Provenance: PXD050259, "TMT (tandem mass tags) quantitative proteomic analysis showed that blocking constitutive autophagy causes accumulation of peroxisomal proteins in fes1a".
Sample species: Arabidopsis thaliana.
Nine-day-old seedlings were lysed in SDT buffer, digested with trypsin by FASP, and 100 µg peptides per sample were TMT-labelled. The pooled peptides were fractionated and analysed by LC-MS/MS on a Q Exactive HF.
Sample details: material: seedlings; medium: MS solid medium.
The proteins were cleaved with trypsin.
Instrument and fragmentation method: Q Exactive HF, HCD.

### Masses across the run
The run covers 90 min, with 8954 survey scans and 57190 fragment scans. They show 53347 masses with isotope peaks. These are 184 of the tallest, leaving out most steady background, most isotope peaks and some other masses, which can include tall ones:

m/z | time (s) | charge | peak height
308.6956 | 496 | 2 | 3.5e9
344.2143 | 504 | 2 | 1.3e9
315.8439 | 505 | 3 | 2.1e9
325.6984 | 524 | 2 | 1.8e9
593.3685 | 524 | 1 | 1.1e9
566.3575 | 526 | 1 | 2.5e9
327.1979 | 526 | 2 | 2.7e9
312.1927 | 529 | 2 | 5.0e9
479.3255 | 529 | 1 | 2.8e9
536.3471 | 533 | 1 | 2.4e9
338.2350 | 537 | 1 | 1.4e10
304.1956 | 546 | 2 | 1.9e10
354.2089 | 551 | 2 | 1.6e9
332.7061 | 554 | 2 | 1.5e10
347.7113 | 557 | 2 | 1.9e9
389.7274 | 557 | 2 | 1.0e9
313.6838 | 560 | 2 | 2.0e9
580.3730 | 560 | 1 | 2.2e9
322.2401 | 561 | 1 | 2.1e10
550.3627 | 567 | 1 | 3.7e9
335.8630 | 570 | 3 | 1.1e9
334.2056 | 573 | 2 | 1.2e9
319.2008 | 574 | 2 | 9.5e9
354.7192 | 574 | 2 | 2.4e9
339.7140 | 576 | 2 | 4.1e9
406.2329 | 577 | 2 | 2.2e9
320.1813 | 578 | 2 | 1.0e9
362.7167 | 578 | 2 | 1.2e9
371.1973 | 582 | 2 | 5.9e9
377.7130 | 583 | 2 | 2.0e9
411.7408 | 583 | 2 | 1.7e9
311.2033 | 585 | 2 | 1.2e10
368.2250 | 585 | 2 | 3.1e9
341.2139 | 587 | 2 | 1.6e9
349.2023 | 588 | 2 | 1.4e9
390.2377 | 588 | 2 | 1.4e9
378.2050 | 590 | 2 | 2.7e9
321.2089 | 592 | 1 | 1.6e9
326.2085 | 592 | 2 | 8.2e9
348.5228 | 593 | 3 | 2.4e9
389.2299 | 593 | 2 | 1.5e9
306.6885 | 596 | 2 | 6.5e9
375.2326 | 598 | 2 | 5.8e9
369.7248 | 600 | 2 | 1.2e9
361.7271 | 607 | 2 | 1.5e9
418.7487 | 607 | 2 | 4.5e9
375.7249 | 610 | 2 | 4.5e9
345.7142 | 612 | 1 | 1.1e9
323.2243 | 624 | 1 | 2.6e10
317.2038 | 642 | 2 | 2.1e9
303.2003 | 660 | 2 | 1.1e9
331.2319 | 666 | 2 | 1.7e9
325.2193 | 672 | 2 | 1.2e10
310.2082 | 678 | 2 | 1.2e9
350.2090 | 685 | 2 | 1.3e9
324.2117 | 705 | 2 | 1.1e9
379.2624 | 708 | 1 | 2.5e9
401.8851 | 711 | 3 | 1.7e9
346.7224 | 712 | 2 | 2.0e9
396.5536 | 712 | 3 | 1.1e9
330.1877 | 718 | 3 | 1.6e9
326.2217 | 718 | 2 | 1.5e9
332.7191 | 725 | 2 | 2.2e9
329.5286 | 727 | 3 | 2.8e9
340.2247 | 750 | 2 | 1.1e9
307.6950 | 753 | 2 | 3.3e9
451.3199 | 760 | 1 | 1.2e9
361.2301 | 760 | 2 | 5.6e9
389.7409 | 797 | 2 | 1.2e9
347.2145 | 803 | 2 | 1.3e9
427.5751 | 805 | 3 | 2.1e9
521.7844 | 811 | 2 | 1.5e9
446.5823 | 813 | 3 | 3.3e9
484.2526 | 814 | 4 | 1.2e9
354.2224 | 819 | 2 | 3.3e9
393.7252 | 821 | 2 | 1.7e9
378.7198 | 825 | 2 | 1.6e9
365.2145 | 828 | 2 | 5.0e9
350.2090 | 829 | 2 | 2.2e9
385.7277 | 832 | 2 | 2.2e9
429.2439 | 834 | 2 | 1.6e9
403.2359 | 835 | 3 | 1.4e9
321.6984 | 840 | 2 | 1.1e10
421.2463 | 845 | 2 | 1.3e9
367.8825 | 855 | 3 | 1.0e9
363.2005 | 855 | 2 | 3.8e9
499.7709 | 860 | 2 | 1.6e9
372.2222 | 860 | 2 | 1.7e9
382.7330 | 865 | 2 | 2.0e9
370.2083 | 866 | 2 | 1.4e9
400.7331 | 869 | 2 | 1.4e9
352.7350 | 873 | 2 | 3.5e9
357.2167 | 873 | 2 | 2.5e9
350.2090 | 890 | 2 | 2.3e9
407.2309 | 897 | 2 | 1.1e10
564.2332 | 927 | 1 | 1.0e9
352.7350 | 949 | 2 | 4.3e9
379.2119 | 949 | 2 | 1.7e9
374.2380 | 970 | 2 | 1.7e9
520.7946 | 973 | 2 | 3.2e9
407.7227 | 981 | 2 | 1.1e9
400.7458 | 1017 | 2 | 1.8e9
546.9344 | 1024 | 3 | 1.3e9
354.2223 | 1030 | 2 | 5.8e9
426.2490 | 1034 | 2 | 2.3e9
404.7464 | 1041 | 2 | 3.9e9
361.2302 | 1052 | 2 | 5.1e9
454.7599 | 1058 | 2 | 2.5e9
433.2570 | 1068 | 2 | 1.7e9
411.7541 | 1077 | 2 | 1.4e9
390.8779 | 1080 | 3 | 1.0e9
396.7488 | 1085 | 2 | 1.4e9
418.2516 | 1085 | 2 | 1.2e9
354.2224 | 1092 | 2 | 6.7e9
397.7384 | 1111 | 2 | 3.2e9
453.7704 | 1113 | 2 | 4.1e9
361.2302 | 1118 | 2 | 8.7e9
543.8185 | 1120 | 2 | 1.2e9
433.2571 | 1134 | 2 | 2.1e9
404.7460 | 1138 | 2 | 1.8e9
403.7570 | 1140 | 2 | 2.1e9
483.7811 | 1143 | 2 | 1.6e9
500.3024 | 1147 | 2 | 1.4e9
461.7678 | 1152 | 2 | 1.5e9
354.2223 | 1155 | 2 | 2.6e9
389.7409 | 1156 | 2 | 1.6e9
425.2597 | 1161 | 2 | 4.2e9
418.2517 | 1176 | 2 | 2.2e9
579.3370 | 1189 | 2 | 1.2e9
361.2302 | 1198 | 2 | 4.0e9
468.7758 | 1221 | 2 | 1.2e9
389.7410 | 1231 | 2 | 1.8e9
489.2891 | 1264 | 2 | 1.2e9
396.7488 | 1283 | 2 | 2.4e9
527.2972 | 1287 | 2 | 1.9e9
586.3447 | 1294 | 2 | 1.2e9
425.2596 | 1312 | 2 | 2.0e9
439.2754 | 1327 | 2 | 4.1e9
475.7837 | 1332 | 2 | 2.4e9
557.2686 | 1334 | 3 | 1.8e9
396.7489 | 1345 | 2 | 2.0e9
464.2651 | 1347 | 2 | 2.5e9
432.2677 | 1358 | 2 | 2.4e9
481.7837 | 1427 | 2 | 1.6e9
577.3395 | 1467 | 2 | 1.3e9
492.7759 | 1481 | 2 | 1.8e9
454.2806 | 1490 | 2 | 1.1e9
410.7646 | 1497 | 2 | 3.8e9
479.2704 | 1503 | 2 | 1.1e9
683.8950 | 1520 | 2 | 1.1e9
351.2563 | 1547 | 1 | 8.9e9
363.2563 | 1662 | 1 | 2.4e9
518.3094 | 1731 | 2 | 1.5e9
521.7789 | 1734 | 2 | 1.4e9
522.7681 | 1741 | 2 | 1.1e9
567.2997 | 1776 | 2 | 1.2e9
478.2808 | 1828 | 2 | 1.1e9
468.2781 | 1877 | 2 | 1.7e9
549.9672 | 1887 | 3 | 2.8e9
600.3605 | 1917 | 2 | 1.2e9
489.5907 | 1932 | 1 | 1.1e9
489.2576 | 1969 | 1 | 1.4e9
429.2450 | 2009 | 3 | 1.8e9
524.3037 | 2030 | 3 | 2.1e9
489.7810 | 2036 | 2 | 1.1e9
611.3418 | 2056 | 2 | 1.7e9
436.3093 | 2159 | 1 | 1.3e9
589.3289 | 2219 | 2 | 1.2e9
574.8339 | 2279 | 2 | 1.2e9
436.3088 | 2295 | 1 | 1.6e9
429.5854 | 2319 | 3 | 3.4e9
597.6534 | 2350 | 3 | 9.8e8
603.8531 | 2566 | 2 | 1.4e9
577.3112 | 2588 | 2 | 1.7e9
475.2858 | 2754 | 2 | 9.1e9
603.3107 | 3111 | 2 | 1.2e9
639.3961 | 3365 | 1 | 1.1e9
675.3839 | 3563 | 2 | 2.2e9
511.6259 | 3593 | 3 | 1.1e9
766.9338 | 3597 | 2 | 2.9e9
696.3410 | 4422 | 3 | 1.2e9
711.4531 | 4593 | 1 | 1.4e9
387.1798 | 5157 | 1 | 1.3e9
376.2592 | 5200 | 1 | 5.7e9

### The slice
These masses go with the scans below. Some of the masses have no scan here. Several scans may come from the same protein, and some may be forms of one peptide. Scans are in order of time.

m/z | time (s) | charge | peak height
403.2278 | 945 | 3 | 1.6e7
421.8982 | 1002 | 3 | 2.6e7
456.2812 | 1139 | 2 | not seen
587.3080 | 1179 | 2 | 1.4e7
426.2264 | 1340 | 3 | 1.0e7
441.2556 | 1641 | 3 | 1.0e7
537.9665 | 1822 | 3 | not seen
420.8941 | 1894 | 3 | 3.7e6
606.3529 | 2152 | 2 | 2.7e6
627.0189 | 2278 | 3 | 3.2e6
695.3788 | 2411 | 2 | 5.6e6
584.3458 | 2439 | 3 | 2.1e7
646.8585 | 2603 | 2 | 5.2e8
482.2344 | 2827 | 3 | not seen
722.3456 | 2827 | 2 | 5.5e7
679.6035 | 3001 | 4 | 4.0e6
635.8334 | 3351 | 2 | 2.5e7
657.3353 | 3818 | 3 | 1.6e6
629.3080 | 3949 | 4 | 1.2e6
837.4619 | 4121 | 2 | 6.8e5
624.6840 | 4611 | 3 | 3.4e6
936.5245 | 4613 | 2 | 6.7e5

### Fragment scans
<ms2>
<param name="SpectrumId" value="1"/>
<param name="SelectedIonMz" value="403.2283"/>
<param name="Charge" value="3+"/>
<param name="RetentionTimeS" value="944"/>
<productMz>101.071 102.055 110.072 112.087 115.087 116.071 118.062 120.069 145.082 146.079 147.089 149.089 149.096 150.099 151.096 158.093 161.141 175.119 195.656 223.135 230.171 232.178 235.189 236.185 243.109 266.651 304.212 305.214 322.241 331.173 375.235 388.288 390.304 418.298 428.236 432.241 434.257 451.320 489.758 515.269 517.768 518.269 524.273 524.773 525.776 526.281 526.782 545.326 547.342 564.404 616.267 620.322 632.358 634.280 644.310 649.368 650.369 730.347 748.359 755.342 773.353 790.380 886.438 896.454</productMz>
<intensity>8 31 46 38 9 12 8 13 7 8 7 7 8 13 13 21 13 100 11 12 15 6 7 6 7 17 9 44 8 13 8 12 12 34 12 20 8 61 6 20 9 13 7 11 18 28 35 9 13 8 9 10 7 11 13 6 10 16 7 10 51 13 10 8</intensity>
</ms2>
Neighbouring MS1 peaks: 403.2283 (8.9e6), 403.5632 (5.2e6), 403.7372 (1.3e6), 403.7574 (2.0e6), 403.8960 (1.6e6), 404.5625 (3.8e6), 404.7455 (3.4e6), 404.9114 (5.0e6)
Proposed sequence: [+304.2071]-IEESNRR, confident, 99%
Annotation: 175.119 is y1 | 773.353 is y6-NH3 | 305.214 is whole tag | 112.087 is immonium R-NH3 | 418.298 is b1 | 102.055 is immonium E | 158.093 is y1-NH3 | 515.269 is y4-NH3 | 266.651 is y4^2 | 644.310 is y5-NH3 | 331.173 is y5^2 | 547.342 is b2 | 790.380 is y6 | 428.236 is y3-NH3 | 223.135 is y3^2 | 390.304 is a1

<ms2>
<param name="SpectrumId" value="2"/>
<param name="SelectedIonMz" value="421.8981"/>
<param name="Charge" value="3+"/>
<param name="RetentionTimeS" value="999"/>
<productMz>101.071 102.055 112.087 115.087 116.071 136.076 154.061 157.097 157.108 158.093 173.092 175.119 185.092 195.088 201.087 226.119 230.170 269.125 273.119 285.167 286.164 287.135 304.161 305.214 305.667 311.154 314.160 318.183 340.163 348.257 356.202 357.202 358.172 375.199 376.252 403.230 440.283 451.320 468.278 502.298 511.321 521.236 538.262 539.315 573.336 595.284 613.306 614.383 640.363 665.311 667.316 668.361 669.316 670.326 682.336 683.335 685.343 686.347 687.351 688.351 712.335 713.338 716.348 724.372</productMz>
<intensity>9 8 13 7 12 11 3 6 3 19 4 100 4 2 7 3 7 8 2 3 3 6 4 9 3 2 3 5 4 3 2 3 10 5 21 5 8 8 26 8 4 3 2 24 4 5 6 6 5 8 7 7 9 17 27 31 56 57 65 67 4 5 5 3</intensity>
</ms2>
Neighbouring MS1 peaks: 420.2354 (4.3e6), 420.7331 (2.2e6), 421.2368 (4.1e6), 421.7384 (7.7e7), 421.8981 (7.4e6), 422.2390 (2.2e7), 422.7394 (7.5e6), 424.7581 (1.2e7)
Proposed sequence: unassigned

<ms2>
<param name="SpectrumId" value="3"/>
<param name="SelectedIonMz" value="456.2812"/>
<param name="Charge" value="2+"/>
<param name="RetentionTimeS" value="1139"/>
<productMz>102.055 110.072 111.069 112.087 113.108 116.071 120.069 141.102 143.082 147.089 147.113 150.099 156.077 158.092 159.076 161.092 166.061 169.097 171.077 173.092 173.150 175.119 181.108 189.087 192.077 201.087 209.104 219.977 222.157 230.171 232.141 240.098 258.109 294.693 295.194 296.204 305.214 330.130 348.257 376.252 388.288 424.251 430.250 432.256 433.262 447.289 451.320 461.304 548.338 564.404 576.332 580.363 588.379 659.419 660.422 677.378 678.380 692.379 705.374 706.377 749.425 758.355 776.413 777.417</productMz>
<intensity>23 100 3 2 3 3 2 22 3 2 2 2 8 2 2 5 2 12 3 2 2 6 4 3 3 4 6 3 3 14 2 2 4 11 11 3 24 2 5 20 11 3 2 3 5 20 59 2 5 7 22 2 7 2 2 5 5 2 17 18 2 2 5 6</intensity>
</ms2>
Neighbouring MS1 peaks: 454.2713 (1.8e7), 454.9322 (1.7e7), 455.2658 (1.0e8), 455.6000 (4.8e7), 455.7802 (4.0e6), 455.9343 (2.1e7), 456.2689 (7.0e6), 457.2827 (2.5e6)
Proposed sequence: unidentified

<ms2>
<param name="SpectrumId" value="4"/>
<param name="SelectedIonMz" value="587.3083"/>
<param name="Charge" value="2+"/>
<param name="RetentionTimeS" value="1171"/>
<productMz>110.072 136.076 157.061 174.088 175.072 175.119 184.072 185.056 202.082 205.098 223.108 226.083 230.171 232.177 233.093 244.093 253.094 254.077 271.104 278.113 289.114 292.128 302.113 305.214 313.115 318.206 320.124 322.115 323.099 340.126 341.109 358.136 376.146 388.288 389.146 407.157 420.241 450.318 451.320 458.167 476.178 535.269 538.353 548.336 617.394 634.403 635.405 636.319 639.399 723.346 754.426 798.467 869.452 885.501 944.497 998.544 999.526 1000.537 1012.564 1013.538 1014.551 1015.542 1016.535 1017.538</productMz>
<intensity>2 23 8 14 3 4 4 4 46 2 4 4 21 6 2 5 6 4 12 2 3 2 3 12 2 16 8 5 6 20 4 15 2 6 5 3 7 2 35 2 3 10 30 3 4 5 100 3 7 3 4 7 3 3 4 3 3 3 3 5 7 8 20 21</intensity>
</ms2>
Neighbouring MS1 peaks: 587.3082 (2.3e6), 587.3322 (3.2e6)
Proposed sequence: no peptide assigned

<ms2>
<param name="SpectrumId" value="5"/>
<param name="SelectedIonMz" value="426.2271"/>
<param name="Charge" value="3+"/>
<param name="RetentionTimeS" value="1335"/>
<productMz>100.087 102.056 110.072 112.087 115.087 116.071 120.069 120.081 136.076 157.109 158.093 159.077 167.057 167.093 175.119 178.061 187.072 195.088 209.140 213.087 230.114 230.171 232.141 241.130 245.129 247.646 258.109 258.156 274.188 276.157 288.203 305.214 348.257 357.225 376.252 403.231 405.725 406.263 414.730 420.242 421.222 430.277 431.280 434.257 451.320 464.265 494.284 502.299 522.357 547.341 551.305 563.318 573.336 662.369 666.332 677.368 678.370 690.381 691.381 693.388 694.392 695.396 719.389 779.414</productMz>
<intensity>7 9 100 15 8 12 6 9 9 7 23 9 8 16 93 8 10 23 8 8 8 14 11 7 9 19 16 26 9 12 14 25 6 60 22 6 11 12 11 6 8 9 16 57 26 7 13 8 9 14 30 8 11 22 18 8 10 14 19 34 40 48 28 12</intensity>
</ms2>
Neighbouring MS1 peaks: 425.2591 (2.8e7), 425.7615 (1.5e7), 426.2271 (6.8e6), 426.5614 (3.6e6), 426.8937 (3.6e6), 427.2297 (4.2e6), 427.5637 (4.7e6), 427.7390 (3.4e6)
Proposed sequence: [+304.2071]-ELDGHVM[+15.9949]R, confident, 99%
Annotation: 110.072 is immonium H | 175.119 is y1 | 357.225 is y3-CH4SO | 434.257 is b1 | 551.305 is y5-CH4SO | 719.389 is b4 | 258.156 is y2-CH4SO | 305.214 is whole tag | 158.093 is y1-NH3 | 662.369 is b3 | 666.332 is y6-CH4SO | 112.087 is immonium R-NH3 | 547.341 is b2 | 494.284 is y4-CH4SO | 779.414 is y7-CH4SO | 406.263 is a1 | 102.056 is immonium E | 421.222 is y3 | 157.109 is y1-H2O

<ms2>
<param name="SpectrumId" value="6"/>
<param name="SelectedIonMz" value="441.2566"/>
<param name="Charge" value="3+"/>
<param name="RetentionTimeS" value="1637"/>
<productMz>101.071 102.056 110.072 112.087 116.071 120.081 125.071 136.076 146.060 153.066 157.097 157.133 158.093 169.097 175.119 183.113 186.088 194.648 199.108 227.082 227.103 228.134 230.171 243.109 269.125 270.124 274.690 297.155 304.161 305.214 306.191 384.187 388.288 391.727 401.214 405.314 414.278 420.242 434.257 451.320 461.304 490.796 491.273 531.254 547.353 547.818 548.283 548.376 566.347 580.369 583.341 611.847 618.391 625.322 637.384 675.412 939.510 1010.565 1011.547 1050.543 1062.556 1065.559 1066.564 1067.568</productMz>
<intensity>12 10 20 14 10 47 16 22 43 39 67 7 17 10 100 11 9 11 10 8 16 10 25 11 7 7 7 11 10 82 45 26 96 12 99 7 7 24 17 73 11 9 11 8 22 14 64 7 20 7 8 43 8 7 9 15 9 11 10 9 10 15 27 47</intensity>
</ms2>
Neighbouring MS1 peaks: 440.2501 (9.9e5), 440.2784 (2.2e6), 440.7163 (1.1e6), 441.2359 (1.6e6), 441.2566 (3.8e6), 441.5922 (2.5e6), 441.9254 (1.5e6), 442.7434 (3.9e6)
Proposed sequence: VGANK[+304.2071]FPER, confident, 99%
Annotation: 175.119 is y1 | 401.214 is y3 | 305.214 is whole tag | 157.097 is b2 | 548.283 is y4 | 120.081 is immonium F | 611.847 is y8^2 | 384.187 is y3-NH3 | 158.093 is y1-NH3 | 675.412 is int(GANK[+304.2071]) | 547.818 is y6^2 | 112.087 is immonium R-NH3 | 243.109 is int(GAN) | 228.134 is b3 | 304.161 is y2 | 102.056 is immonium E | 490.796 is y5^2 | 618.391 is int(ANK[+304.2071]) | 583.341 is y7^2 | 531.254 is y4-NH3

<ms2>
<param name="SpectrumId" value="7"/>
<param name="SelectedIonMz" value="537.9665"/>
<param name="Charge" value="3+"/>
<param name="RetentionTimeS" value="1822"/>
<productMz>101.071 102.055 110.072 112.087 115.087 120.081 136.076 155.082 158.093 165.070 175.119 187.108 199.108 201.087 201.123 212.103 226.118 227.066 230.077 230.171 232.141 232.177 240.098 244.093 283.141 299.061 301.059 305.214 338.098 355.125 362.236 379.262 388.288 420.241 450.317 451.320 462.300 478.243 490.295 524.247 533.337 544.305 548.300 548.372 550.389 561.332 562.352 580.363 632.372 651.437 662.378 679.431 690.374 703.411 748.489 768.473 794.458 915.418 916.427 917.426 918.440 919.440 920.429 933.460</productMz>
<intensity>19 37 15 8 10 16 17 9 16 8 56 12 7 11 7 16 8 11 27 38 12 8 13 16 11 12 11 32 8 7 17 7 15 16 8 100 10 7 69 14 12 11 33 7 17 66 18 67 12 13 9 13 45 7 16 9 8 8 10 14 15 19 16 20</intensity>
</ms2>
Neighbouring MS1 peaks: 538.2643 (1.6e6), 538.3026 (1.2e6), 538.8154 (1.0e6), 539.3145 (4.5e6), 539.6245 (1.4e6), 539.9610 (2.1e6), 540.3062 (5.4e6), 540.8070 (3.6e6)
Proposed sequence: [+304.2071]-GQAEQDVEK[+304.2071], confident, 99%
Annotation: 451.320 is y1 | 490.295 is b2 | 580.363 is y2 | 561.332 is b3 | 690.374 is b4 | 102.055 is immonium E | 305.214 is whole tag | 933.460 is b6 | 101.071 is immonium Q | 562.352 is y2-H2O | 362.236 is b1 | 679.431 is y3 | 533.337 is a3 | 544.305 is b3-NH3 | 916.427 is b6-NH3 | 462.300 is a2 | 662.378 is a4 | 794.458 is y4

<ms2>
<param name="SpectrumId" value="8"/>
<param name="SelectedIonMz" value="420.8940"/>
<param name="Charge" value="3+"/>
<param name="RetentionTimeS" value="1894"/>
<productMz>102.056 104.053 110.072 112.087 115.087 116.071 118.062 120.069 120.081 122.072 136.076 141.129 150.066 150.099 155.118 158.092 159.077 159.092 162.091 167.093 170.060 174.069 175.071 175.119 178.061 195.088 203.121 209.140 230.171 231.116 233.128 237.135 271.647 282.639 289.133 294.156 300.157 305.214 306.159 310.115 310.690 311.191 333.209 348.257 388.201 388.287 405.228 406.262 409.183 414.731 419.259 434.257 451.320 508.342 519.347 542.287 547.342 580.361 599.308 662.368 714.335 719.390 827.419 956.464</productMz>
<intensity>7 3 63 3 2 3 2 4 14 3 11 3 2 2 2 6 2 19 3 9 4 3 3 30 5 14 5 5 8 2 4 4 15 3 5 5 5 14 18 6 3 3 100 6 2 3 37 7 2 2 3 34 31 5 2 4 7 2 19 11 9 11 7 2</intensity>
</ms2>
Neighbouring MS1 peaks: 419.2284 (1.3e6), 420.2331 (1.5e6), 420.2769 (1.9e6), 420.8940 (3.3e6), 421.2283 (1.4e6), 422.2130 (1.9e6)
Against scan 5, this peptide measures about 16.00 Da lighter. Shared peaks include scan 5's b1, b2, b3, b4 and y1. Moved by the same mass: scan 5's y3 to 405.228.
Proposed sequence: [+304.2071]-ELDGHVMR, confident, 99%
Annotation: 110.072 is immonium H | 405.228 is y3 | 434.257 is b1 | 175.119 is y1 | 599.308 is y5 | 306.159 is y2 | 271.647 is y4^2 | 195.088 is int(GH) | 305.214 is whole tag | 719.390 is b4 | 662.368 is b3 | 714.335 is y6 | 167.093 is int(GH-CO) | 406.262 is a1 | 547.342 is b2 | 102.056 is immonium E | 827.419 is y7 | 158.092 is y1-NH3 | 310.115 is int(DGH) | 289.133 is y2-NH3 | 209.140 is int(HV-CO) | 294.156 is int(GHV) | 203.121 is int(VM-CO) | 300.157 is y5^2 | 542.287 is y4 | 237.135 is int(HV) | 112.087 is immonium R-NH3 | 104.053 is immonium M | 388.201 is y3-NH3 | 231.116 is int(VM) | 409.183 is int(DGHV) | 519.347 is a2

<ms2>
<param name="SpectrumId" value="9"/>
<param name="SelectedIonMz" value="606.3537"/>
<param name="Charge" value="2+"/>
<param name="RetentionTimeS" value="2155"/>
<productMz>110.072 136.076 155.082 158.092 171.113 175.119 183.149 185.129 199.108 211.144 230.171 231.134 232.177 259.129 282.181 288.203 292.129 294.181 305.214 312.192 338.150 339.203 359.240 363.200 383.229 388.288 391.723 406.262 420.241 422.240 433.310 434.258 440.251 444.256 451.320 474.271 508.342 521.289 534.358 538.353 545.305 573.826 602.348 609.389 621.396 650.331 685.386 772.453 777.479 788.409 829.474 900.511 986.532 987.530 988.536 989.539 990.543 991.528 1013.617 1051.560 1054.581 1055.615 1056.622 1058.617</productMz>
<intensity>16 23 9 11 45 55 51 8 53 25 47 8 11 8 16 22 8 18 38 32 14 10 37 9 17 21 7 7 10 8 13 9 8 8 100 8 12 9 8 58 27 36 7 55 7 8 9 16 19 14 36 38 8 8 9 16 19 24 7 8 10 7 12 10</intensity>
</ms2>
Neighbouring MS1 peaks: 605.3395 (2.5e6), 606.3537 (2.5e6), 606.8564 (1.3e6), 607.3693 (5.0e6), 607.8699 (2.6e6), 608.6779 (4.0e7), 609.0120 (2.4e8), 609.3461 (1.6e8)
Proposed sequence: TPIAGYASK[+304.2071], confident, 99%
Annotation: 451.320 is y1 | 538.353 is y2 | 609.389 is y3 | 199.108 is b2 | 171.113 is a2 | 305.214 is whole tag | 900.511 is y6 | 829.474 is y5 | 312.192 is b3 | 136.076 is immonium Y | 294.181 is b3-H2O | 383.229 is b4 | 772.453 is y4 | 282.181 is int(PIA) | 433.310 is y1-H2O | 339.203 is int(PIAG) | 292.129 is int(AGY) | 440.251 is b5 | 422.240 is b5-H2O

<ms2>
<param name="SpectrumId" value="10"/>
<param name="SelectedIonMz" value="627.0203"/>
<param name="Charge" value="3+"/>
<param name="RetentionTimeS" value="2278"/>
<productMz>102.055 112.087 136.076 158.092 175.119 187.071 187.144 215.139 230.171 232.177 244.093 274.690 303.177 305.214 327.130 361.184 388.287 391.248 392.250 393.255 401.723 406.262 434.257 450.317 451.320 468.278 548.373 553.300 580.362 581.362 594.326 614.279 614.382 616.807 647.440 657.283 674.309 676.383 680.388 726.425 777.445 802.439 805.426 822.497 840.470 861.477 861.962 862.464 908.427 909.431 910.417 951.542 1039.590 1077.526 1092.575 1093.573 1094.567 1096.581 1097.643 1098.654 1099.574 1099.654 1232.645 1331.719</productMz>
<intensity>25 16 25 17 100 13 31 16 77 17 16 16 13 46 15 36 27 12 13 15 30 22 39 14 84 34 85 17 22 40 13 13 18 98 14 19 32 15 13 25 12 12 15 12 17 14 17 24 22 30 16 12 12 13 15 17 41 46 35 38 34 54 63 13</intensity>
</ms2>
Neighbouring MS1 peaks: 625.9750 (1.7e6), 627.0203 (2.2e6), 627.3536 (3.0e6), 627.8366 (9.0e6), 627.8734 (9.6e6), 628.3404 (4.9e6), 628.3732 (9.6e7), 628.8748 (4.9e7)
Proposed sequence: [+304.2071]-ERPDSEVDVPK[+304.2071], confident, 98%
Annotation: 616.807 is b8^2 | 548.373 is y2 | 451.320 is y1 | 305.214 is whole tag | 434.257 is b1 | 1099.574 is b7-H2O | 401.723 is b4^2 | 102.055 is immonium E | 406.262 is a1 | 112.087 is immonium R-NH3 | 274.690 is y2^2 | 647.440 is y3 | 802.439 is b4

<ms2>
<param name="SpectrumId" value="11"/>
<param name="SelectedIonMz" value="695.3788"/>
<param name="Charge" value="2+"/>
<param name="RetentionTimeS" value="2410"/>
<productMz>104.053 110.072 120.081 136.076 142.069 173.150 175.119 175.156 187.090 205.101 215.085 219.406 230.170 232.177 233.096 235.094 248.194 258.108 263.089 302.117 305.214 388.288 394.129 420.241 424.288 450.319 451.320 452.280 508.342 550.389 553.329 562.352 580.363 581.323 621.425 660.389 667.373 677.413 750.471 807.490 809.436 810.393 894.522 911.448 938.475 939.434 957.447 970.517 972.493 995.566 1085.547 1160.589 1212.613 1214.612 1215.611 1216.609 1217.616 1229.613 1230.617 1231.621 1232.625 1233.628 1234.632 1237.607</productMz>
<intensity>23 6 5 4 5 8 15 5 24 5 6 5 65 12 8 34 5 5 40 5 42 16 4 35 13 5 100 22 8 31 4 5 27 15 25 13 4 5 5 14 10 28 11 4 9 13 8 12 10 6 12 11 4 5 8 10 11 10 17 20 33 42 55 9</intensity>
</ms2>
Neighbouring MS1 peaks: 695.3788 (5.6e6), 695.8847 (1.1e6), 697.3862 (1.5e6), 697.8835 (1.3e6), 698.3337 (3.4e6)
Proposed sequence: none found

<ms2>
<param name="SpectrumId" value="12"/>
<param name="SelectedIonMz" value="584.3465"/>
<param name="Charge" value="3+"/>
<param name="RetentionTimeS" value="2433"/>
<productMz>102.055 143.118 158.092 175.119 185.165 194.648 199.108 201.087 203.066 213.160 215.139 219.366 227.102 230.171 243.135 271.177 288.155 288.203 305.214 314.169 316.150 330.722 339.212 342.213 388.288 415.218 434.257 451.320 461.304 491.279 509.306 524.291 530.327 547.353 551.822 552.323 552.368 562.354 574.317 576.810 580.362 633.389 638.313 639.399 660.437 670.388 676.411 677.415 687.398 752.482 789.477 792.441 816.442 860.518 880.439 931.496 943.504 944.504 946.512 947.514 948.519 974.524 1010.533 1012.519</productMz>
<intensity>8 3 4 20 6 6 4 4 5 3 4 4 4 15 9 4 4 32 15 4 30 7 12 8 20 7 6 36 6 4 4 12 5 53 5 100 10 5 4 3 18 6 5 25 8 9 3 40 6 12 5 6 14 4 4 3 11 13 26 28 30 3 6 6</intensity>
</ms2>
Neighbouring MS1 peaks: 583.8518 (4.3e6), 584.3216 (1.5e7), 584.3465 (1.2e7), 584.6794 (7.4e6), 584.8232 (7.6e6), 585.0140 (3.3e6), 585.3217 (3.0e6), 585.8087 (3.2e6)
Proposed sequence: NK[+304.2071]IEAVDPEK[+304.2071], confident, 99%
Annotation: 547.353 is b2 | 677.415 is y3 | 451.320 is y1 | 580.362 is y2 | 305.214 is whole tag | 339.212 is y3^2 | 102.055 is immonium E | 660.437 is b3 | 330.722 is b3^2 | 792.441 is y4 | 789.477 is b4 | 562.354 is y2-H2O | 530.327 is b2-NH3 | 860.518 is b5 | 314.169 is int(IEA)

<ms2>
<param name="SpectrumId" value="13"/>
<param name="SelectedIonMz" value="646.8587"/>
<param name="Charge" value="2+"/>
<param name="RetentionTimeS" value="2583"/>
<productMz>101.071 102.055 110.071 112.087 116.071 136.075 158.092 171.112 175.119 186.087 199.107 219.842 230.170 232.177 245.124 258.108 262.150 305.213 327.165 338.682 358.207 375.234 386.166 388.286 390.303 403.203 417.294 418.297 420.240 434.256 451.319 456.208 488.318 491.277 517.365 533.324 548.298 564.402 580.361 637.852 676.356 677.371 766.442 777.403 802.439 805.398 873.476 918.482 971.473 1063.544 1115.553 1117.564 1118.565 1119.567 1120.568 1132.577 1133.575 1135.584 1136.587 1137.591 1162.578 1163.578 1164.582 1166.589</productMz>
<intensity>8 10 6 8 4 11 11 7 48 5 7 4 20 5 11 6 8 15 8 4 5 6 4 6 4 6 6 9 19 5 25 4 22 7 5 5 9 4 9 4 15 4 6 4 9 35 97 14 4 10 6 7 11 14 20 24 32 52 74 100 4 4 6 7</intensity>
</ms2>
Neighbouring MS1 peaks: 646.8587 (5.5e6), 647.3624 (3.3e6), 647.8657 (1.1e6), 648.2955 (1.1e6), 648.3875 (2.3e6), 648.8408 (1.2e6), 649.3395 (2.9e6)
Proposed sequence: [+304.2071]-DAGQELLSR, confident, 99%
Annotation: 873.476 is y8 | 175.119 is y1 | 805.398 is b5 | 488.318 is y4 | 420.240 is b1 | 305.213 is whole tag | 676.356 is b4 | 918.482 is b6 | 158.092 is y1-NH3 | 245.124 is y2-NH3 | 102.055 is immonium E | 802.439 is y7 | 548.298 is b3 | 112.087 is immonium R-NH3 | 101.071 is immonium Q | 262.150 is y2 | 491.277 is b2 | 375.234 is y3 | 358.207 is y3-NH3 | 777.403 is a5 | 637.852 is precursor-H2O^2 | 386.166 is int(AGQE)

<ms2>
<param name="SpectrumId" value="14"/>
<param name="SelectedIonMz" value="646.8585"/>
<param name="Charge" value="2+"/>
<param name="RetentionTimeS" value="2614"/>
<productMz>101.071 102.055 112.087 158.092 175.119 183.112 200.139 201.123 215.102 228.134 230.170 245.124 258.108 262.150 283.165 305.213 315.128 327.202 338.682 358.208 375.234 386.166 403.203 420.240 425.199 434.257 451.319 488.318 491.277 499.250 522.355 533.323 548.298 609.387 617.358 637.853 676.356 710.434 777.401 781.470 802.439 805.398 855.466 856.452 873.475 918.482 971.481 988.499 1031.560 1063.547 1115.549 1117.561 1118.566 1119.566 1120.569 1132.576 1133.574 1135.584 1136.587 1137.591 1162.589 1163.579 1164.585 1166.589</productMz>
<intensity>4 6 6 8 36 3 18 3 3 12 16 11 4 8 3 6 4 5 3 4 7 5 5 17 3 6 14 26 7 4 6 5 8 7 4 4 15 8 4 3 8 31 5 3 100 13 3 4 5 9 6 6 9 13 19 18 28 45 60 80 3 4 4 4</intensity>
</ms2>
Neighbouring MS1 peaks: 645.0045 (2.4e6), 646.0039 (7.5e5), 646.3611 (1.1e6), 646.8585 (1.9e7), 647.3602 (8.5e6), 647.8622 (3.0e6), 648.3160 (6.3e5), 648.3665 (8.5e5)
The same precursor as scan 13. The peaks in common include that scan's b5, b6, y1, y2, y3, y4, y7 and y8.
Proposed sequence: [+304.2071]-DAGQELLSR, confident, 99%
Annotation: 873.475 is y8 | 175.119 is y1 | 805.398 is b5 | 488.318 is y4 | 420.240 is b1 | 676.356 is b4 | 918.482 is b6 | 245.124 is y2-NH3 | 548.298 is b3 | 158.092 is y1-NH3 | 262.150 is y2 | 802.439 is y7 | 491.277 is b2 | 375.234 is y3 | 112.087 is immonium R-NH3 | 102.055 is immonium E | 305.213 is whole tag | 386.166 is int(AGQE) | 1031.560 is b7 | 855.466 is y8-H2O | 777.401 is a5 | 637.853 is precursor-H2O^2 | 101.071 is immonium Q | 358.208 is y3-NH3 | 315.128 is int(GQE) | 617.358 is y5 | 856.452 is y8-NH3

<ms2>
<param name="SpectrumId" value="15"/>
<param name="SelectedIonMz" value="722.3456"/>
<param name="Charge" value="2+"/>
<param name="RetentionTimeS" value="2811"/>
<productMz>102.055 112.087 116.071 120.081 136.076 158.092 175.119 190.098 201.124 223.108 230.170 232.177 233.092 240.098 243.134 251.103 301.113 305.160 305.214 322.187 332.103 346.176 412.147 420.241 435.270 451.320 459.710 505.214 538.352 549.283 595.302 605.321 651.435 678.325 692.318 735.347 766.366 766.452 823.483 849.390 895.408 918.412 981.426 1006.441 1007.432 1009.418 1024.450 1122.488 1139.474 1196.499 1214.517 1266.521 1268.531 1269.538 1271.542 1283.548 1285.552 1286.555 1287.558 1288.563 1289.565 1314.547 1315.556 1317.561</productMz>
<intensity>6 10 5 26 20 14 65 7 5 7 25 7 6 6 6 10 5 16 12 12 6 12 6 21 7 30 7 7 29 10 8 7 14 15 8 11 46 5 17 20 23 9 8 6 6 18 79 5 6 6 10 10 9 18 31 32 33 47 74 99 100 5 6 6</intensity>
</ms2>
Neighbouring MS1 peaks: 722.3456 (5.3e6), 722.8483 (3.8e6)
Proposed sequence: [+304.2071]-DEEGNC[+57.0215]IFR, confident, 99%
Annotation: 1024.450 is y8 | 175.119 is y1 | 766.366 is y6 | 120.081 is immonium F | 895.408 is y7 | 420.241 is b1 | 849.390 is b5 | 1009.418 is b6 | 305.160 is y2-NH3 | 678.325 is b3 | 158.092 is y1-NH3 | 305.214 is whole tag | 322.187 is y2 | 735.347 is b4 | 549.283 is b2 | 112.087 is immonium R-NH3 | 595.302 is y4 | 981.426 is a6 | 692.318 is y5-NH3 | 435.270 is y3 | 332.103 is int(GNC[+57.0215]) | 1006.441 is y8-H2O | 1007.432 is y8-NH3 | 102.055 is immonium E | 301.113 is int(EGN)

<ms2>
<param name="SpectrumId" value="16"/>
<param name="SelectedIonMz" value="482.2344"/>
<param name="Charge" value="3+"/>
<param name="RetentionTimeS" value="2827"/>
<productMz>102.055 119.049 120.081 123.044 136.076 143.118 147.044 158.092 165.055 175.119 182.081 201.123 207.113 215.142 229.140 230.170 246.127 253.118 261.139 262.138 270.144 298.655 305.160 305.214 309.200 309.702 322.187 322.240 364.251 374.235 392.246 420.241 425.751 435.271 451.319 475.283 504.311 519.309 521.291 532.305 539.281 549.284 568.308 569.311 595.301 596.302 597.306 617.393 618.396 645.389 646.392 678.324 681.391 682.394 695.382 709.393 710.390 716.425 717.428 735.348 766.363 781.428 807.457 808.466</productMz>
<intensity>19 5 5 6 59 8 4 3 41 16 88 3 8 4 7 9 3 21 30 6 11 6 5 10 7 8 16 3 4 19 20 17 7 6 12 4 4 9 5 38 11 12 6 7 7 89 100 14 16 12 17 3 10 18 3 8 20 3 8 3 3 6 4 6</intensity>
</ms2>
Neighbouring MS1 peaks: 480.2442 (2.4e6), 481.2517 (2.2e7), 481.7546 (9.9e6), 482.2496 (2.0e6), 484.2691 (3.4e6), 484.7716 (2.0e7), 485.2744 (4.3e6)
Proposed sequence: [+304.2071]-DEEGNC[+57.0215]IFR as its M+1 isotope, fairly confident, 90%
Annotation: 596.302 is y4 13C | 392.246 is a1 | 102.055 is immonium E | 420.241 is b1 | 175.119 is y1 | 322.187 is y2 | 549.284 is b2 | 305.214 is whole tag | 595.301 is y4 | 435.271 is y3 | 120.081 is immonium F | 521.291 is a2 | 305.160 is y2-NH3 | 158.092 is y1-NH3 | 735.348 is b4 | 766.363 is y6 | 678.324 is b3

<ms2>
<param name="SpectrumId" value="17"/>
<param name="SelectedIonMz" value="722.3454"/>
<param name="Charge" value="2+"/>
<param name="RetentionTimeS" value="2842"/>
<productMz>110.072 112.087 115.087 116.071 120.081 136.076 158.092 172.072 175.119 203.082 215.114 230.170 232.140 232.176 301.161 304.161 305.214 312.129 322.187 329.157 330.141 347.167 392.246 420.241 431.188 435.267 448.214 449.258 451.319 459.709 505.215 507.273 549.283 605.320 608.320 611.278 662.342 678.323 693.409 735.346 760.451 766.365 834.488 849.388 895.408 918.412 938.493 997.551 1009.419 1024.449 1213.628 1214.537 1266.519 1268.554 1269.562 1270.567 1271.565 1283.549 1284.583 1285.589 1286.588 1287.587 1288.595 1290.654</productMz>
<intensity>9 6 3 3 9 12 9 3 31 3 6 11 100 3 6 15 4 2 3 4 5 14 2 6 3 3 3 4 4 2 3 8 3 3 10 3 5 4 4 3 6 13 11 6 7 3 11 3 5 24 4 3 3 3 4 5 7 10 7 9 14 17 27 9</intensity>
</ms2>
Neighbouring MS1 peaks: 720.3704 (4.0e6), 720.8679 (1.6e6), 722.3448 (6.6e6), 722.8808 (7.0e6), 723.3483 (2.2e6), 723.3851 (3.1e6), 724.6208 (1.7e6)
The same precursor as scan 15. Shared peaks include scan 15's b5, b6, y1, y2, y3, y6, y7 and y8.
Proposed sequence: [+304.2071]-DEEGNC[+57.0215]IFR, confident, 99%
Annotation: 175.119 is y1 | 1024.449 is y8 | 766.365 is y6 | 158.092 is y1-NH3 | 120.081 is immonium F | 1271.565 is b8 13C2 | 895.408 is y7 | 112.087 is immonium R-NH3 | 420.241 is b1 | 849.388 is b5 | 1009.419 is b6 | 1270.567 is b8 13C | 1269.562 is b8 | 305.214 is whole tag | 678.323 is b3 | 549.283 is b2 | 435.267 is y3 | 322.187 is y2 | 735.346 is b4 | 392.246 is a1

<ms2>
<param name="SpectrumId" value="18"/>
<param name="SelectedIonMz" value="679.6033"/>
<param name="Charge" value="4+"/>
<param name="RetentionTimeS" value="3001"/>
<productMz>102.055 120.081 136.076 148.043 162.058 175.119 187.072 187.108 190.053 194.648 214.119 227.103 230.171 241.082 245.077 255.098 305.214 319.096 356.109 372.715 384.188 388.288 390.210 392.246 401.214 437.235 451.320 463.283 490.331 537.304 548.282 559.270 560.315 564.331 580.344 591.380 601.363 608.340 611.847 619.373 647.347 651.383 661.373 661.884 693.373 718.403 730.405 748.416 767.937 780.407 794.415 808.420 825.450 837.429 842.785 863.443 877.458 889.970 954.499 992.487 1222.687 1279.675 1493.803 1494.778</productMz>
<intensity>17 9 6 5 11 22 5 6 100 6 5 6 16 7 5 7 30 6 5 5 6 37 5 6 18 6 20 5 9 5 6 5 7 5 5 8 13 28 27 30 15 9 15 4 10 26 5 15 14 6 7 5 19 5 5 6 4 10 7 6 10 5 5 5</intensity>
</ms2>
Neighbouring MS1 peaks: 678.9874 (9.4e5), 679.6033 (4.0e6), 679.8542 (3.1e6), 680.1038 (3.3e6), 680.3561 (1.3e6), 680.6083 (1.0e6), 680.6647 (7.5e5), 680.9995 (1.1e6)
Against scan 6, this peptide measures about 1393.64 Da heavier. Shared peaks include scan 6's y1, y3, y4 and y8^2.
Proposed sequence: [+42.0106]-M[+15.9949]EGK[+304.2071]EEDVNVGANK[+304.2071]FPER, confident, 99%
Annotation: 190.053 is b1 | 619.373 is int(EGK[+304.2071]) | 305.214 is whole tag | 611.847 is y8^2 | 718.403 is y10^2 | 175.119 is y1 | 825.450 is y12^2 | 401.214 is y3 | 102.055 is immonium E | 748.416 is int(EGK[+304.2071]E) | 767.937 is y11^2 | 601.363 is int(EGK[+304.2071]-H2O) | 162.058 is a1 | 1222.687 is y8 | 889.970 is y13^2 | 120.081 is immonium F | 490.331 is int(GK[+304.2071]) | 255.098 is b2-CH4SO | 954.499 is y14^2 | 548.282 is y4 | 319.096 is b2 | 384.188 is y3-NH3 | 227.103 is int(PE) | 187.072 is int(EG) | 245.077 is int(ED) | 808.420 is b4 | 214.119 is int(VN) | 842.785 is y17^3

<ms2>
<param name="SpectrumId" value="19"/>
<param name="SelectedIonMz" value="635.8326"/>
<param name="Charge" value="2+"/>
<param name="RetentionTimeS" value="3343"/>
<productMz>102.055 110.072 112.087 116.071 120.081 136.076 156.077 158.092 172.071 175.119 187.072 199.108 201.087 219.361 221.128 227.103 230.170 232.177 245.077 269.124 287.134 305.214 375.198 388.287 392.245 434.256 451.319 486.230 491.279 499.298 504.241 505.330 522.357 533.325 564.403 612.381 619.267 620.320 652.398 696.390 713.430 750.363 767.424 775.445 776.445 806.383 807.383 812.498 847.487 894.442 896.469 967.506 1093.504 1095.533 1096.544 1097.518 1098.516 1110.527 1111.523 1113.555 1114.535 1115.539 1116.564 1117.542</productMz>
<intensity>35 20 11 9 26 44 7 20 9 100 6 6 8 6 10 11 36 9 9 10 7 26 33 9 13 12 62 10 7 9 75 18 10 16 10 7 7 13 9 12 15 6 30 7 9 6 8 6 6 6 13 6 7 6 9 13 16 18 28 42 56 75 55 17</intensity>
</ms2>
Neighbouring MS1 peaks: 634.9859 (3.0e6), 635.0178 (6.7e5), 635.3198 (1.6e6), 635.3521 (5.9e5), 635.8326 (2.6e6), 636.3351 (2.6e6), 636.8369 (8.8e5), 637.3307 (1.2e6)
Proposed sequence: [+304.2071]-SLFDEAER, confident, 99%
Annotation: 175.119 is y1 | 504.241 is y4 | 102.055 is immonium E | 375.198 is y3 | 767.424 is b4 | 120.081 is immonium F | 305.214 is whole tag | 158.092 is y1-NH3 | 505.330 is b2 | 392.245 is b1 | 896.469 is b5 | 112.087 is immonium R-NH3 | 486.230 is y4-H2O | 652.398 is b3 | 1096.544 is b7 | 287.134 is y2-NH3 | 619.267 is y5 | 967.506 is b6

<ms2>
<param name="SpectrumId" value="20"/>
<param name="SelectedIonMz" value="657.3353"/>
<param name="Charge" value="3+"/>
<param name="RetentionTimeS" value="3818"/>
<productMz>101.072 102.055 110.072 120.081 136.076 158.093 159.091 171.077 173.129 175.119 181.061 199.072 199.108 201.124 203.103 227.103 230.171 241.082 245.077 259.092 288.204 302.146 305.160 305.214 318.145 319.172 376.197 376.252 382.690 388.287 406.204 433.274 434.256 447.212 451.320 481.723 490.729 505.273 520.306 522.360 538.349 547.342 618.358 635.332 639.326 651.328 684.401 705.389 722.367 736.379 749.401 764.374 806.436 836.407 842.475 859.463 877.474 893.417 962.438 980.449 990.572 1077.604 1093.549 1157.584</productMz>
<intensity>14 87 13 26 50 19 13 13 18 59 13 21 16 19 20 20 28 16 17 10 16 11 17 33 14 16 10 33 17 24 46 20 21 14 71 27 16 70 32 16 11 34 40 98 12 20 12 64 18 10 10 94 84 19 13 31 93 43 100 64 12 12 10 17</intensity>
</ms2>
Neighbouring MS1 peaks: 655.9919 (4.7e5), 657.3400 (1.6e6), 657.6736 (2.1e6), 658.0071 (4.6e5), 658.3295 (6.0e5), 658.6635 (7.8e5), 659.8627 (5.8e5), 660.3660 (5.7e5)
Proposed sequence: [+304.2071]-AGSDEESLATSIVSSGR, confident, 99%
Annotation: 962.438 is b7-H2O | 635.332 is b4 | 764.374 is b5 | 877.474 is y9 | 102.055 is immonium E | 806.436 is y8 | 505.273 is y5 | 705.389 is y7 | 980.449 is b7 | 175.119 is y1 | 406.204 is y4 | 893.417 is b6 | 618.358 is y6 | 305.214 is whole tag | 376.252 is b1 | 520.306 is b3 | 859.463 is y9-H2O | 433.274 is b2 | 158.093 is y1-NH3 | 201.124 is int(SL) | 173.129 is int(SL-CO) | 245.077 is int(DE) | 319.172 is y3 | 241.082 is int(EE-H2O) | 302.146 is y3-NH3 | 736.379 is a5 | 259.092 is int(EE)

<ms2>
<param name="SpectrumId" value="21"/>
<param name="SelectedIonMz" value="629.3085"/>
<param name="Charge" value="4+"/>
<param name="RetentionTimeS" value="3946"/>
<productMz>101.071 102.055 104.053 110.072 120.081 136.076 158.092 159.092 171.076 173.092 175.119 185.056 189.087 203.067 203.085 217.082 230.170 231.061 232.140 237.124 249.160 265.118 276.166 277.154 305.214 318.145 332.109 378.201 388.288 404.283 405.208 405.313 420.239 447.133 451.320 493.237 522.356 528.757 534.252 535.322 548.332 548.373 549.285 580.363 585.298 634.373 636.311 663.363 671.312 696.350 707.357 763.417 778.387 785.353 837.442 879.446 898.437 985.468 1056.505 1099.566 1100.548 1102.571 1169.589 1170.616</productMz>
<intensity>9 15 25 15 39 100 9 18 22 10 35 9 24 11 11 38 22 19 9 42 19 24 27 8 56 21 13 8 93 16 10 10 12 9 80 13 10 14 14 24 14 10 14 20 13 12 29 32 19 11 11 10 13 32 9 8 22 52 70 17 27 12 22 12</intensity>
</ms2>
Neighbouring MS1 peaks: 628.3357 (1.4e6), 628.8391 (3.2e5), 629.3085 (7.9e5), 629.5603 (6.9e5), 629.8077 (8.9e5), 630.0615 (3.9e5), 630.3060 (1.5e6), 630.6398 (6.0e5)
Proposed sequence: TDDDK[+304.2071]MATYLASLNHEETR, confident, 99%
Annotation: 136.076 is immonium Y | 1056.505 is y9 | 305.214 is whole tag | 985.468 is y8 | 237.124 is int(TY-CO) | 217.082 is b2 | 175.119 is y1 | 785.353 is y6 | 663.363 is int(DDK[+304.2071]) | 276.166 is y2 | 104.053 is immonium M | 265.118 is int(TY) | 189.087 is a2 | 1169.589 is y10 | 898.437 is y7 | 671.312 is y5 | 231.061 is int(DD) | 249.160 is int(YL-CO) | 102.055 is immonium E | 110.072 is immonium H | 548.332 is int(DK[+304.2071]) | 534.252 is y4 | 528.757 is y9^2 | 493.237 is y8^2 | 332.109 is b3 | 778.387 is int(DDDK[+304.2071]) | 585.298 is y10^2 | 203.067 is int(DD-CO) | 203.085 is int(MA) | 405.208 is y3 | 173.092 is int(AT) | 158.092 is y1-NH3 | 447.133 is b4 | 277.154 is int(YL) | 378.201 is int(TYL)

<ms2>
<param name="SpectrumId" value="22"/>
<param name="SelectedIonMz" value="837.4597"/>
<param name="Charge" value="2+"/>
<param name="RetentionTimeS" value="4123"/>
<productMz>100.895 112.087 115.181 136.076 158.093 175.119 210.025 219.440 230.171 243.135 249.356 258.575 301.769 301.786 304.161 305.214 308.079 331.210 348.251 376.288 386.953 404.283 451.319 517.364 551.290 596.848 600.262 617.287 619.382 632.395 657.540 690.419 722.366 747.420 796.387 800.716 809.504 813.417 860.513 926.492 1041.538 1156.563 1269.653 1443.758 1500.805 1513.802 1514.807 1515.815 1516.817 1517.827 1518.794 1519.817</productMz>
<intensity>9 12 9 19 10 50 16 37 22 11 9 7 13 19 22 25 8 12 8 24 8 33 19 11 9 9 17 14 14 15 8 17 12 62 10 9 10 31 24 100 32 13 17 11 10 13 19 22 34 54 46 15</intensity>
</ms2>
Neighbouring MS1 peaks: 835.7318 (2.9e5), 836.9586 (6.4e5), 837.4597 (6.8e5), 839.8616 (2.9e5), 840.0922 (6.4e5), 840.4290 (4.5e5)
Proposed sequence: [+304.2071]-VIDDIPVPSEER as its M+1 isotope, confident, 99%
Annotation: 926.492 is y8 | 747.420 is b4 | 175.119 is y1 | 404.283 is b1 | 1041.538 is y9 | 813.417 is y7 | 305.214 is whole tag | 860.513 is b5 | 376.288 is a1 | 304.161 is y2 | 1269.653 is y11 | 600.262 is y5-NH3 | 632.395 is b3 | 617.287 is y5 | 1156.563 is y10 | 112.087 is immonium R-NH3 | 517.364 is b2 | 796.387 is y7-NH3 | 158.093 is y1-NH3

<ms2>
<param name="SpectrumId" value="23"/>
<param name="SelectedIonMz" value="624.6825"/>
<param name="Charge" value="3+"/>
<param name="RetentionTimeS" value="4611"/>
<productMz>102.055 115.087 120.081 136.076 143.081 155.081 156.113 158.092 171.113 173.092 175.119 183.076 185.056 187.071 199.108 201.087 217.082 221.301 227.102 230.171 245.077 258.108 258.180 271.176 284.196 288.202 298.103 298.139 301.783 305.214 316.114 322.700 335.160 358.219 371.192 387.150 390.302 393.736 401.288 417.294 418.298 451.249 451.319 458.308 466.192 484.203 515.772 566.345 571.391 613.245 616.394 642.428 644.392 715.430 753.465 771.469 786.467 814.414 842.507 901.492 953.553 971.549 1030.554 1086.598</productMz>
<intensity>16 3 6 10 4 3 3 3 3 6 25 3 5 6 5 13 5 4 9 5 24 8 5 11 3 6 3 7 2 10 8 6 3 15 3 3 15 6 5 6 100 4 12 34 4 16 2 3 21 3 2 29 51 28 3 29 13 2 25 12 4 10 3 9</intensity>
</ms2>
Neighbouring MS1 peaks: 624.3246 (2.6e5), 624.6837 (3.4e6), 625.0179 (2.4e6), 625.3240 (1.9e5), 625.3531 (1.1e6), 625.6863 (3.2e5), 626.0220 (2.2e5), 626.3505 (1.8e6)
Proposed sequence: [+304.2071]-IPEAADEAEALGIIR, confident, 99%
Annotation: 418.298 is b1 | 644.392 is b3 | 458.308 is y4 | 642.428 is y6 | 771.469 is y7 | 715.430 is b4 | 175.119 is y1 | 842.507 is y8 | 245.077 is int(DE) | 571.391 is y5 | 102.055 is immonium E | 484.203 is int(PEAAD) | 390.302 is a1 | 786.467 is b5 | 201.087 is int(EA) | 901.492 is b6 | 271.176 is y2-NH3 | 971.549 is y9 | 305.214 is whole tag | 227.102 is int(PE) | 316.114 is int(ADE) | 258.108 is int(AAD) | 298.139 is int(PEA) | 187.071 is int(AD) | 173.092 is int(EA-CO) | 288.202 is y2 | 401.288 is y3 | 217.082 is int(DE-CO) | 199.108 is int(PE-CO) | 143.081 is int(AA) | 158.092 is y1-NH3 | 613.245 is int(PEAADE) | 183.076 is int(EA-H2O) | 284.196 is int(LGI) | 171.113 is int(LG) | 371.192 is int(EALG) | 753.465 is y7-H2O | 298.103 is int(ADE-H2O) | 387.150 is int(EAAD) | 115.087 is int(AA-CO) | 616.394 is a3

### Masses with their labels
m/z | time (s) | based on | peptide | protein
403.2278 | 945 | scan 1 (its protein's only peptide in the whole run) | [+304.2071]-IEESNRR | PMI2 (rests on one peptide)
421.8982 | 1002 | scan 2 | not assigned | -
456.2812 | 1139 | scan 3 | not assigned | -
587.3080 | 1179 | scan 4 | not assigned | -
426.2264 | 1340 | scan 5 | [+304.2071]-ELDGHVM[+15.9949]R | APUM2 (or a close relative)
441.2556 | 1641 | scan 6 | VGANK[+304.2071]FPER | PIP1-5 (or a close relative)
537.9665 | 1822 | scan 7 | [+304.2071]-GQAEQDVEK[+304.2071] | APUM2 (or a close relative)
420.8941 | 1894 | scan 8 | [+304.2071]-ELDGHVMR | APUM2 (or a close relative)
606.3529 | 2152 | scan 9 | TPIAGYASK[+304.2071] | HEMC
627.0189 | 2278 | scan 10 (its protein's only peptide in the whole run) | [+304.2071]-ERPDSEVDVPK[+304.2071] | RNA exonuclease 4 (Q9LK97) (rests on one peptide)
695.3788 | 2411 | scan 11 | not assigned | -
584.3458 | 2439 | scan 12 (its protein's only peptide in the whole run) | NK[+304.2071]IEAVDPEK[+304.2071] | MLP43 (rests on one peptide)
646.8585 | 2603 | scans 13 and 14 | [+304.2071]-DAGQELLSR | HEMC
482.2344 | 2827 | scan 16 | [+304.2071]-DEEGNC[+57.0215]IFR as its M+1 isotope | HEMC
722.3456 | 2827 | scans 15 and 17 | [+304.2071]-DEEGNC[+57.0215]IFR | HEMC
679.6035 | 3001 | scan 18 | [+42.0106]-M[+15.9949]EGK[+304.2071]EEDVNVGANK[+304.2071]FPER | PIP1-5
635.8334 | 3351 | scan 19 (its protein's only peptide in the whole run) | [+304.2071]-SLFDEAER | hypothetical protein (A0A7G2EFF3) (rests on one peptide)
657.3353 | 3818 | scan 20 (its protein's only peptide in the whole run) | [+304.2071]-AGSDEESLATSIVSSGR | SUVH3 (rests on one peptide)
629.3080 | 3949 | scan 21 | TDDDK[+304.2071]MATYLASLNHEETR | HEMC
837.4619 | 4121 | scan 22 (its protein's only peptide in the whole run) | [+304.2071]-VIDDIPVPSEER as its M+1 isotope | hypothetical protein (A0A178WDD2) (rests on one peptide)
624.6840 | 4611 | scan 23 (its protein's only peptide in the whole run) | [+304.2071]-IPEAADEAEALGIIR | At2g31350 (rests on one peptide)
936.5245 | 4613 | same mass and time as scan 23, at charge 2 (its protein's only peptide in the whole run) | [+304.2071]-IPEAADEAEALGIIR | At2g31350 (rests on one peptide)

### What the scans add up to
- Scans 5, 7 and 8: 2 peptides of Pumilio homolog 2 (APUM2, Q9ZW06). These scans cover residues 334-342 and 742-749 of its 972 residues. Each could also come from a close relative.
- Scans 6 and 18: 2 peptides of Probable aquaporin PIP1-5 (PIP1-5, Q8LAA6). These scans cover residues 1-18 of its 287 residues. 1 of the peptides could also come from a close relative.
- Scans 9, 13, 14, 15, 16, 17 and 21: 4 peptides of Porphobilinogen deaminase, chloroplastic (HEMC, Q43316). These scans cover residues 281-299, 318-335 and 366-374 of its 382 residues.